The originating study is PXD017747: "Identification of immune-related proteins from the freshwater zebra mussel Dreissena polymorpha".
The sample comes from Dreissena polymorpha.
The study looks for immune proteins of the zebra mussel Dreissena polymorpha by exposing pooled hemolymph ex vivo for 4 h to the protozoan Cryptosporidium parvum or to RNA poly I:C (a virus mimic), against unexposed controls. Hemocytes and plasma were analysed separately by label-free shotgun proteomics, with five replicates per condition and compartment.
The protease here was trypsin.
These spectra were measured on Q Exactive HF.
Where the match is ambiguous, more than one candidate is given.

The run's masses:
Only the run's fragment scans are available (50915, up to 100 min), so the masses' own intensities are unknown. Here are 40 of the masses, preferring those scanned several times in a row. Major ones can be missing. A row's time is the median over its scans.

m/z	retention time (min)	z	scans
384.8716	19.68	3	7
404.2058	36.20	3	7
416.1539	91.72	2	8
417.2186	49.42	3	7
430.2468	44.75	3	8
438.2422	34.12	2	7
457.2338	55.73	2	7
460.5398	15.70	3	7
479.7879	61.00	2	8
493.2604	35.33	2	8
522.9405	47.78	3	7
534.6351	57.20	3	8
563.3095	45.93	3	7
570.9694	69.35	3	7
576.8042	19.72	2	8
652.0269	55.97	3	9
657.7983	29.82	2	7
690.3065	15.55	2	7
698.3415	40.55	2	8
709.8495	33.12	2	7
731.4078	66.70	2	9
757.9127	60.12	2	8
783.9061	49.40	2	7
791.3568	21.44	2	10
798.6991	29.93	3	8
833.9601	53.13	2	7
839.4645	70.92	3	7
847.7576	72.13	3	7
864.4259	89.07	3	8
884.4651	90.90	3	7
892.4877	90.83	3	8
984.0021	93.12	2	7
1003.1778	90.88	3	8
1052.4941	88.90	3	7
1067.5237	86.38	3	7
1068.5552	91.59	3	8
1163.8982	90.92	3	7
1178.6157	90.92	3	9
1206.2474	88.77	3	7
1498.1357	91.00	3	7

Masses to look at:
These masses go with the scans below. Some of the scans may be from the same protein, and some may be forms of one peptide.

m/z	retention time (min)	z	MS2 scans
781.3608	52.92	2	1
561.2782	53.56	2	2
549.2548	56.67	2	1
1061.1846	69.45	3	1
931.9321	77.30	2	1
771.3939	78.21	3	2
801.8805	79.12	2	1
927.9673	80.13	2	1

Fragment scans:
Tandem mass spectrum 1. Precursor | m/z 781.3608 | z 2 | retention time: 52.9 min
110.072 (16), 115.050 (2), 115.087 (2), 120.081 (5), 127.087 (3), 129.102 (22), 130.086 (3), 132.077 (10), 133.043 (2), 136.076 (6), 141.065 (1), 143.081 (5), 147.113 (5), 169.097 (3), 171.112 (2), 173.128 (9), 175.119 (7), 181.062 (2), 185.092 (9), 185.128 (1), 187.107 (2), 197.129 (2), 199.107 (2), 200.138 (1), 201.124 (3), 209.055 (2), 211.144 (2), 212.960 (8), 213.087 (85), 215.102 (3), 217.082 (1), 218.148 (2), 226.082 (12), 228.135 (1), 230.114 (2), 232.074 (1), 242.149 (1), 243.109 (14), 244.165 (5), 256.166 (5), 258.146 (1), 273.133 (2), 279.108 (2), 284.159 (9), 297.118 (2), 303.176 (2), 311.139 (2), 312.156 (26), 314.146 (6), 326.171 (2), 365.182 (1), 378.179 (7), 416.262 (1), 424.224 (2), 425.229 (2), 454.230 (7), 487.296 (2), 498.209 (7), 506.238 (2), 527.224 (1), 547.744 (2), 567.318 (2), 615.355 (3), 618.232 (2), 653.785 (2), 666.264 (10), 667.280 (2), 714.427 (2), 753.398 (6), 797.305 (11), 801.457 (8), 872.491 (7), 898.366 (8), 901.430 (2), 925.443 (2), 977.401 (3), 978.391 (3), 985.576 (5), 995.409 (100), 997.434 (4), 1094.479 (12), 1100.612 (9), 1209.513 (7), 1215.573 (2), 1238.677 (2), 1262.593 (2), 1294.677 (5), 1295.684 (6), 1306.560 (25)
Best hit: AAIPDVPTMC[Carbamidomethyl]QC[Carbamidomethyl]AK
Conf.: firm, 99%
Peak assignments: a2 = 115.087 | y1-H2O = 129.102 | y1-NH3 = 130.086 | imm C(cam) = 133.043 | b2 = 143.081 | y1 = 147.113 | y2-H2O = 200.138 | y2-NH3 = 201.124 | y2 = 218.148 | b3 = 256.166 | int. PDV = 312.156 | int. IPD = 326.171 | y3 = 378.179 | y8++ = 498.209 | y4 = 506.238 | y9++ = 547.744 | b6 = 567.318 | y11++ = 653.785 | y5 = 666.264 | y6 = 797.305 | y7 = 898.366 | y8-H2O = 977.401 | y8-NH3 = 978.391 | y8 = 995.409 | y9 = 1094.479 | y10 = 1209.513 | y11 = 1306.560

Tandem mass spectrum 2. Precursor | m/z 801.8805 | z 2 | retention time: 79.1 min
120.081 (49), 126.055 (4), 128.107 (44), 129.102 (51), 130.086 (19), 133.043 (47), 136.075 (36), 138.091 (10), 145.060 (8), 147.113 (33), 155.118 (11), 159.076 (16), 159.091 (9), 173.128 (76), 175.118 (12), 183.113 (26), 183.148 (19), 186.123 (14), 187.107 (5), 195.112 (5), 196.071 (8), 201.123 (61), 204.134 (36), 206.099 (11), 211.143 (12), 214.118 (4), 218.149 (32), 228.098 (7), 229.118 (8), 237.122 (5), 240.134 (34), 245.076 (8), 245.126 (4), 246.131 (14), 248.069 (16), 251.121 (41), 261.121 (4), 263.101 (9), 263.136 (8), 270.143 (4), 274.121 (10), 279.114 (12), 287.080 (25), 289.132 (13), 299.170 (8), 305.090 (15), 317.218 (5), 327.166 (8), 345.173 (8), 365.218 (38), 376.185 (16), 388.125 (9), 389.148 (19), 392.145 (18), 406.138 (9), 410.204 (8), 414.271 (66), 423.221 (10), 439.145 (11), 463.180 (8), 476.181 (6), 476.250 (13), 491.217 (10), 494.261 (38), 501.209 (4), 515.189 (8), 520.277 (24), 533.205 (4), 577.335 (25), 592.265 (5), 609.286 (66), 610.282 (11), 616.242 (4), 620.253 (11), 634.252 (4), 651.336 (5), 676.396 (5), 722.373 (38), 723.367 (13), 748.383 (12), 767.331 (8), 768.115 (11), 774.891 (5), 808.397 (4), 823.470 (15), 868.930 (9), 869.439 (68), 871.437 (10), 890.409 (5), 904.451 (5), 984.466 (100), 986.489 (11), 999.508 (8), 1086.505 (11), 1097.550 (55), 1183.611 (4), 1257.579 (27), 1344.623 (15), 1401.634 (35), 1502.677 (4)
Best hit: VTGSC[Carbamidomethyl]LDFIDEFAK with an M+1 precursor
Conf.: firm, 99%
Peak assignments: imm F = 120.081 | y1-H2O = 129.102 | y1-NH3 = 130.086 | imm C(cam) = 133.043 | int. GS = 145.060 | y1 = 147.113 | int. TG = 159.076 | a2 = 173.128 | b2-H2O = 183.113 | b2 = 201.123 | y2 = 218.149 | int. LD = 229.118 | b3-H2O = 240.134 | int. DE = 245.076 | int. SC[Carbamidomethyl] = 248.069 | int. DF = 263.101 | int. C[Carbamidomethyl]L = 274.121 | int. GSC[Carbamidomethyl]-H2O = 287.080 | int. GSC[Carbamidomethyl] = 305.090 | b4-H2O = 327.166 | b4 = 345.173 | y3 = 365.218 | int. LDF = 376.185 | int. C[Carbamidomethyl]LD = 389.148 | int. DEF = 392.145 | int. TGSC[Carbamidomethyl] = 406.138 | int. DEFA = 463.180 | int. SC[Carbamidomethyl]LD = 476.181 | y4-H2O = 476.250 | y4 = 494.261 | y5-NH3 = 592.265 | y5 = 609.286 | y6 = 722.373 | y7 = 869.439 | y8 = 984.466 | y9 = 1097.550 | y10 = 1257.579 | y11 = 1344.623 | y12 = 1401.634 | y13 = 1502.677

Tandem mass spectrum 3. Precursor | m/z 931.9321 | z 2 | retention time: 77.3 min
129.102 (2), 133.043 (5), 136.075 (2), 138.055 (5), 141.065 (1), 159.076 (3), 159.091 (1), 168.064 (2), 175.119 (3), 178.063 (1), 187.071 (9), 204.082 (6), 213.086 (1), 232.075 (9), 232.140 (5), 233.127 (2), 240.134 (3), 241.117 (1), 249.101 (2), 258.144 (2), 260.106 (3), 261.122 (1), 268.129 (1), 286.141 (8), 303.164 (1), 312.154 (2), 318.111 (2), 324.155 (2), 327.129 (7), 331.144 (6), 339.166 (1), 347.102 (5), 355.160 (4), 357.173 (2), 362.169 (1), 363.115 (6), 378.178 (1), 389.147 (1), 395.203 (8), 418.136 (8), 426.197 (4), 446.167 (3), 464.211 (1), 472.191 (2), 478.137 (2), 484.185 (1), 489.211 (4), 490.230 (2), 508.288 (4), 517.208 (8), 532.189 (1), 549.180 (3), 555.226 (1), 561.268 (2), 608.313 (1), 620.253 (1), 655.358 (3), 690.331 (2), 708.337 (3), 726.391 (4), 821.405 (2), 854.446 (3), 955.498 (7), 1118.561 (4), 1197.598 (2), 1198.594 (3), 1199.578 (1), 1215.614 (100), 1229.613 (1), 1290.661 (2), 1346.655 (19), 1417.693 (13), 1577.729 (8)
Best hit: DAVC[Carbamidomethyl]AMPYTQAFIYGR
Conf.: firm, 99%
Peak assignments: imm C(cam) = 133.043 | imm Y = 136.075 | a2 = 159.076 | y1 = 175.119 | b2 = 187.071 | int. C[Carbamidomethyl]A = 232.075 | y2 = 232.140 | int. PY-CO = 233.127 | a3 = 258.144 | int. VC[Carbamidomethyl] = 260.106 | int. PY = 261.122 | b3-H2O = 268.129 | b3 = 286.141 | int. AVC[Carbamidomethyl] = 331.144 | int. PYT = 362.169 | int. C[Carbamidomethyl]AM = 363.115 | y3-NH3 = 378.178 | y3 = 395.203 | b4 = 446.167 | int. YTQA = 464.211 | a5 = 489.211 | int. PYTQ = 490.230 | y4 = 508.288 | b5 = 517.208 | int. PYTQA = 561.268 | y10++ = 608.313 | y5 = 655.358 | int. PYTQAF = 708.337 | y6 = 726.391 | y7 = 854.446 | y8 = 955.498 | y9 = 1118.561 | y10-H2O = 1197.598 | y10-NH3 = 1198.594 | y10 = 1215.614 | y11 = 1346.655 | y12 = 1417.693 | y13 = 1577.729

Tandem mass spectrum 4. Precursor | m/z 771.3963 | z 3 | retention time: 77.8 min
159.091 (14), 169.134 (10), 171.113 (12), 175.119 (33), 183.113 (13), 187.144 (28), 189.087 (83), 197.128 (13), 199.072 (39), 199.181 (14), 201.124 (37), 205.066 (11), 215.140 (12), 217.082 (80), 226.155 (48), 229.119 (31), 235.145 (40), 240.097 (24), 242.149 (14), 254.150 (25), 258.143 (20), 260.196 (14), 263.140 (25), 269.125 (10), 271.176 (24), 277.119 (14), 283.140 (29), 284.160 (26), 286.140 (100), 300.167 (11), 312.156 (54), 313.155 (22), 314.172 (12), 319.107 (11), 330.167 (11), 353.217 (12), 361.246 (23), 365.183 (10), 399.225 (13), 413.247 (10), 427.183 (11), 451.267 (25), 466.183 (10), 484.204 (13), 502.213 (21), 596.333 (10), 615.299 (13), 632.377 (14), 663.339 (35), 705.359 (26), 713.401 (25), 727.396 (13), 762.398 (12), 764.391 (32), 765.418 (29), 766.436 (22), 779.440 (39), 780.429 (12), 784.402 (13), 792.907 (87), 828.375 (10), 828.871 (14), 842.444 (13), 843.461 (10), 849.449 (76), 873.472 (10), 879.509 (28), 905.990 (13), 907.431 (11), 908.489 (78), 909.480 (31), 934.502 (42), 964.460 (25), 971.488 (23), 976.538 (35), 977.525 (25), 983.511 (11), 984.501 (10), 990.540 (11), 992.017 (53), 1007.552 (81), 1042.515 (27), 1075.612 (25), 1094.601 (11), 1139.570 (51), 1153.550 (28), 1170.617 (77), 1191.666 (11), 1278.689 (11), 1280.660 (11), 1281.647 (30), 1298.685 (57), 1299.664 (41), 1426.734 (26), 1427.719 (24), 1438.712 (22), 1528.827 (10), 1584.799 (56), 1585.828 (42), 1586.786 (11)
Best hit: DTIDGLLGTQQYVEFRDTLK
Conf.: firm, 99%
Peak assignments: int. GL = 171.113 | int. TI-CO = 187.144 | a2 = 189.087 | int. TI-H2O = 197.128 | b2-H2O = 199.072 | int. ID-CO = 201.124 | int. TI = 215.140 | b2 = 217.082 | int. ID = 229.119 | int. YV-CO = 235.145 | y2 = 260.196 | int. YV = 263.140 | int. EF = 277.119 | int. IDG = 286.140 | b3-H2O = 312.156 | b3 = 330.167 | y3 = 361.246 | int. IDGL = 399.225 | b4-H2O = 427.183 | b5-H2O = 484.204 | b5 = 502.213 | b6 = 615.299 | y5 = 632.377 | y11-NH3++ = 705.359 | y12++ = 764.391 | y6 = 779.440 | y13-NH3++ = 784.402 | y13++ = 792.907 | y14++ = 849.449 | y15++ = 905.990 | y7 = 908.489 | y16++ = 934.502 | y17-NH3++ = 983.511 | y8-NH3 = 990.540 | y17++ = 992.017 | y8 = 1007.552 | y9 = 1170.617 | y10-H2O = 1280.660 | y10-NH3 = 1281.647 | y10 = 1298.685 | y11 = 1426.734 | y13 = 1584.799

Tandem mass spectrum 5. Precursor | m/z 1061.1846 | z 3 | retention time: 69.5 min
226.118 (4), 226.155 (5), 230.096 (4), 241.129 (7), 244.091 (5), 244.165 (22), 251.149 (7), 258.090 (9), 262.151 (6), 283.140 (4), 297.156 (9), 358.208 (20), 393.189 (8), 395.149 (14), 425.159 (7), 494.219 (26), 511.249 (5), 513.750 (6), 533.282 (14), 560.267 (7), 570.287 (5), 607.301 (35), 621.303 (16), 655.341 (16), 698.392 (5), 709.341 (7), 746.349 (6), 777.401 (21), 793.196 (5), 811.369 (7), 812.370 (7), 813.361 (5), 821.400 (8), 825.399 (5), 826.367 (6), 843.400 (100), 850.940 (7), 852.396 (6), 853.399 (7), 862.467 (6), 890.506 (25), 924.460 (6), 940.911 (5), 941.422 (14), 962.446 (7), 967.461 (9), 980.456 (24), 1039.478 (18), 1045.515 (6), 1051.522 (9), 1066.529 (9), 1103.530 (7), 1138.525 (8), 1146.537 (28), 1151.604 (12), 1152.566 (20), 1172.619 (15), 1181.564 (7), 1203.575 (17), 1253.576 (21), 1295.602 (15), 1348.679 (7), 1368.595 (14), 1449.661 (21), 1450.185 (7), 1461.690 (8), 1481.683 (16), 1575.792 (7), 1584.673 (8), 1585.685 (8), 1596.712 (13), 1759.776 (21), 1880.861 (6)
Best hit: GLLPC[Carbamidomethyl]HVLPGQHLYDIDC[Carbamidomethyl]IHPWSDNPK
Conf.: firm, 99%
Peak assignments: y2-H2O = 226.155 | int. PC[Carbamidomethyl]-CO = 230.096 | y2 = 244.165 | int. HL = 251.149 | int. PC[Carbamidomethyl] = 258.090 | int. PGQ = 283.140 | y3 = 358.208 | int. PC[Carbamidomethyl]H = 395.149 | int. PC[Carbamidomethyl]HV = 494.219 | int. PGQHL = 533.282 | y5 = 560.267 | int. PC[Carbamidomethyl]HVL = 607.301 | b12++ = 655.341 | y6 = 746.349 | b7 = 777.401 | y7-H2O = 825.399 | y7-NH3 = 826.367 | y7 = 843.400 | b15++ = 850.940 | b8 = 890.506 | y8-H2O = 962.446 | y8 = 980.456 | y19++ = 1146.537 | b11 = 1172.619 | y10 = 1253.576 | y11 = 1368.595 | y24++ = 1449.661 | y12 = 1481.683 | y13 = 1596.712 | y14 = 1759.776

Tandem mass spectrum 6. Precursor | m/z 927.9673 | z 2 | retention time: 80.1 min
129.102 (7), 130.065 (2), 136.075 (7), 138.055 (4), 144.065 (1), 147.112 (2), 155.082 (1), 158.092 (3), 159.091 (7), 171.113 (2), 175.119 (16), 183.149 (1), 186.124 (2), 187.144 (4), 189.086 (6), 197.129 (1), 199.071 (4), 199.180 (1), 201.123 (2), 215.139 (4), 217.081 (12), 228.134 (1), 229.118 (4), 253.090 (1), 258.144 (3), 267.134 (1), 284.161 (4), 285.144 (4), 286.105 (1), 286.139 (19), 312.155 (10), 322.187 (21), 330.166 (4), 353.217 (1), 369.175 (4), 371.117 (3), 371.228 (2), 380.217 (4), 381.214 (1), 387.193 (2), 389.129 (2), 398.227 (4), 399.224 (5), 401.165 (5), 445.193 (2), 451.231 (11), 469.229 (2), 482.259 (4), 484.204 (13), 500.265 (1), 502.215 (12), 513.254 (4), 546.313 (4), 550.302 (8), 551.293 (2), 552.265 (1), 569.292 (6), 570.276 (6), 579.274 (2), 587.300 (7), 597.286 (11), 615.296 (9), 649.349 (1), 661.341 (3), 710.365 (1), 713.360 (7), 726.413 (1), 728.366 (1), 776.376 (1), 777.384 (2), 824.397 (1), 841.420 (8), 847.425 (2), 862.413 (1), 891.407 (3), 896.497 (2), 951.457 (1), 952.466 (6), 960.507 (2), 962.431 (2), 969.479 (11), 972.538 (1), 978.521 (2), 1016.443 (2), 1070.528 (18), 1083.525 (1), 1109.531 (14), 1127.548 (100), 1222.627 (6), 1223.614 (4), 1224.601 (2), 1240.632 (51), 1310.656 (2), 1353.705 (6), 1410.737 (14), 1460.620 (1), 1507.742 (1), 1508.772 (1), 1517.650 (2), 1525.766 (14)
Against scan 4, this peptide measures about 457.25 Da lighter. Shared peaks include scan 4's b2, b3, b5 and b6. Shifted by that mass: that scan's y6 to 322.187 (y2 here), y7 to 451.231 (y3 here), y8 to 550.302 (y4 here), y9 to 713.360 (y5 here), y10 to 841.420 (y6 here).
Best hit: DTIDGLLGTQQYVEFR
Conf.: firm, 99%
Peak assignments: imm Y = 136.075 | y1-NH3 = 158.092 | int. GL = 171.113 | y1 = 175.119 | int. TI-CO = 187.144 | a2 = 189.086 | int. TI-H2O = 197.129 | b2-H2O = 199.071 | int. ID-CO = 201.123 | int. TI = 215.139 | b2 = 217.081 | int. ID = 229.118 | int. IDG = 286.139 | b3-H2O = 312.155 | y2 = 322.187 | b3 = 330.166 | int. IDGL = 399.224 | b4 = 445.193 | y3 = 451.231 | b5-H2O = 484.204 | b5 = 502.215 | y4 = 550.302 | a6 = 587.300 | b6-H2O = 597.286 | b6 = 615.296 | b7-H2O = 710.365 | y5 = 713.360 | y6-NH3 = 824.397 | y6 = 841.420 | y7 = 969.479 | y8 = 1070.528 | y9-H2O = 1109.531 | y9 = 1127.548 | y10-H2O = 1222.627 | y10-NH3 = 1223.614 | y10 = 1240.632 | y11 = 1353.705 | y12 = 1410.737 | y13-H2O = 1507.742 | y13 = 1525.766

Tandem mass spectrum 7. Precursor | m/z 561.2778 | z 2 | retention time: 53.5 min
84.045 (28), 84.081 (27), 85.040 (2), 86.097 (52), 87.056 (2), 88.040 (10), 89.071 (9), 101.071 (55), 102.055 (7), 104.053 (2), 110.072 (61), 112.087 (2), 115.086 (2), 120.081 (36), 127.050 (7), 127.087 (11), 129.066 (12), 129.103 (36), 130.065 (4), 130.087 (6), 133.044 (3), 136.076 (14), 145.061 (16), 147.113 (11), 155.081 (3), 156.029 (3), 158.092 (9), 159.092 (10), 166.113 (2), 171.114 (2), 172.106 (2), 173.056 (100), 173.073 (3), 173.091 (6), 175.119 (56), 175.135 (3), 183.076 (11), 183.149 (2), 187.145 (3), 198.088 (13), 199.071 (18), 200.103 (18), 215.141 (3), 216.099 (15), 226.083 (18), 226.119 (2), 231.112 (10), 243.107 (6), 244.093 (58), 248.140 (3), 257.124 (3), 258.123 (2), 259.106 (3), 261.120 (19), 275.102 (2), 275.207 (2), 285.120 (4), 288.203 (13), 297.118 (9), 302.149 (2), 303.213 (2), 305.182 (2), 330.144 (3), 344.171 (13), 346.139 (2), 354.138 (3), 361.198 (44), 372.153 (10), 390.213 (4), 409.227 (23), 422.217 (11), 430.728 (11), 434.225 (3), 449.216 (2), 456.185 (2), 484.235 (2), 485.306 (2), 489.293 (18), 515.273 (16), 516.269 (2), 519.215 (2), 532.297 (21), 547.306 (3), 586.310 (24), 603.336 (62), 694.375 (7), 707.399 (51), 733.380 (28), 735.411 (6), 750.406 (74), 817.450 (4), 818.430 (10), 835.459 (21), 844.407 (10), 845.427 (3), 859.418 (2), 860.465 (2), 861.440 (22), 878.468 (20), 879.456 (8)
Best hit: DGAQFAK[Carbamyl]WR
Conf.: good, 90%
Peak assignments: imm Q-NH3 = 84.045 | a1 = 88.040 | imm Q = 101.071 | imm R-NH3 = 112.087 | imm F = 120.081 | int. GA = 129.066 | a2 = 145.061 | y1-NH3 = 158.092 | imm W = 159.092 | int. AQ-CO = 172.106 | b2 = 173.056 | y1 = 175.119 | int. AQ = 200.103 | a3 = 216.099 | b3-H2O = 226.083 | b3 = 244.093 | int. GAQ = 257.124 | y2-NH3 = 344.171 | b4-H2O = 354.138 | y2 = 361.198 | b4 = 372.153 | int. FAK[Carbamyl] = 390.213 | y3-NH3 = 515.273 | b5 = 519.215 | y3 = 532.297 | y4-NH3 = 586.310 | y4 = 603.336 | y5-NH3 = 733.380 | y5 = 750.406 | y6-NH3 = 861.440 | y6 = 878.468

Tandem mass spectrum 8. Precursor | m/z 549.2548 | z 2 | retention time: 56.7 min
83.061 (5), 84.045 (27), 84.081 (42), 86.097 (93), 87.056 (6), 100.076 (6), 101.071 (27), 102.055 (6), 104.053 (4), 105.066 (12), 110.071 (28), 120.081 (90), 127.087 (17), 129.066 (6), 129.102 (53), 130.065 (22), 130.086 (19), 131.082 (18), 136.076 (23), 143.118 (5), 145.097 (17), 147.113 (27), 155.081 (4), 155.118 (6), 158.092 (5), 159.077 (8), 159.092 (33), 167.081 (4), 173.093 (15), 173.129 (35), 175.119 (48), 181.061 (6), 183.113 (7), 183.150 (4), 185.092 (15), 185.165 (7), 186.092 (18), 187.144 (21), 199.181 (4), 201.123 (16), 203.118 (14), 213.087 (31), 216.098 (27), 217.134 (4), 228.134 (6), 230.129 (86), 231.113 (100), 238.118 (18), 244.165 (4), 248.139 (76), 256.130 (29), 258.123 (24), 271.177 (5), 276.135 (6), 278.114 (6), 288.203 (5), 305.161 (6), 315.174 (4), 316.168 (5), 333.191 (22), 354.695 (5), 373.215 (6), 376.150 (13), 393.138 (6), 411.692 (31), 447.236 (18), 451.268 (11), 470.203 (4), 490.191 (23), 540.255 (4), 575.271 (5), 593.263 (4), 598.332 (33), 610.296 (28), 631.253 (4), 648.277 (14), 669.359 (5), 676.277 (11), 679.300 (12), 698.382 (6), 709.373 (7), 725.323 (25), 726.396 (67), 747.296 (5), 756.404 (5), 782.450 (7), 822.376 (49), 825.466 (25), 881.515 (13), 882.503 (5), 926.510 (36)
Best hit: QFPDYNWK
Conf.: firm, 99%
Peak assignments: imm Q-NH3 = 84.045 | imm K-NH3 = 84.081 | imm N = 87.056 | a1 = 101.071 | imm F = 120.081 | y1-H2O = 129.102 | y1-NH3 = 130.086 | imm Y = 136.076 | y1 = 147.113 | imm W = 159.092 | a2 = 248.139 | b2-H2O = 258.123 | b2 = 276.135 | y2-NH3 = 316.168 | y2 = 333.191 | int. PDY = 376.150 | int. DYN = 393.138 | y6++ = 411.692 | y3 = 447.236 | b4-H2O = 470.203 | int. PDYN = 490.191 | precursor-H2O++ = 540.255 | y4-NH3 = 593.263 | y4 = 610.296 | y5 = 725.323 | y6 = 822.376
Further peaks fit a co-eluting peptide: ATTVQFYLR, 2+, precursor 549.80. Ions: b2 = 173.093 | y1 = 175.119 | y2 = 288.203 | y3 = 451.268 | y4 = 598.332 | y5 = 726.396 | y7 = 926.510

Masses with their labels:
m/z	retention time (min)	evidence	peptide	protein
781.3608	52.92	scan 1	AAIPDVPTMC[Carbamidomethyl]QC[Carbamidomethyl]AK	Uncharacterized protein (A0A9D4D5V9)
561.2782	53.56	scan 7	DGAQFAK[Carbamyl]WR	Fructose-bisphosphate aldolase (A0A9D4NAD7)
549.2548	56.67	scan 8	QFPDYNWK	Uncharacterized protein (A0A9D4D5V9)
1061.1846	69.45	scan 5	GLLPC[Carbamidomethyl]HVLPGQHLYDIDC[Carbamidomethyl]IHPWSDNPK	Uncharacterized protein (A0A9D4D5V9)
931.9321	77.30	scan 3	DAVC[Carbamidomethyl]AMPYTQAFIYGR	Uncharacterized protein (A0A9D4D5V9)
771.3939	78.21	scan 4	DTIDGLLGTQQYVEFRDTLK	Uncharacterized protein (A0A9D4D5V9)
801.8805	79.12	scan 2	VTGSC[Carbamidomethyl]LDFIDEFAK with an M+1 precursor	Uncharacterized protein (A0A9D4D5V9)
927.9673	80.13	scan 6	DTIDGLLGTQQYVEFR	Uncharacterized protein (A0A9D4D5V9)

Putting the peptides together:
- Scans 1, 2, 3, 4, 5, 6 and 8: 7 peptides of Uncharacterized protein (DPMN_045243, A0A9D4D5V9). These scans cover residues 30-53, 67-100, 144-170 and 230-243 of its 250 residues.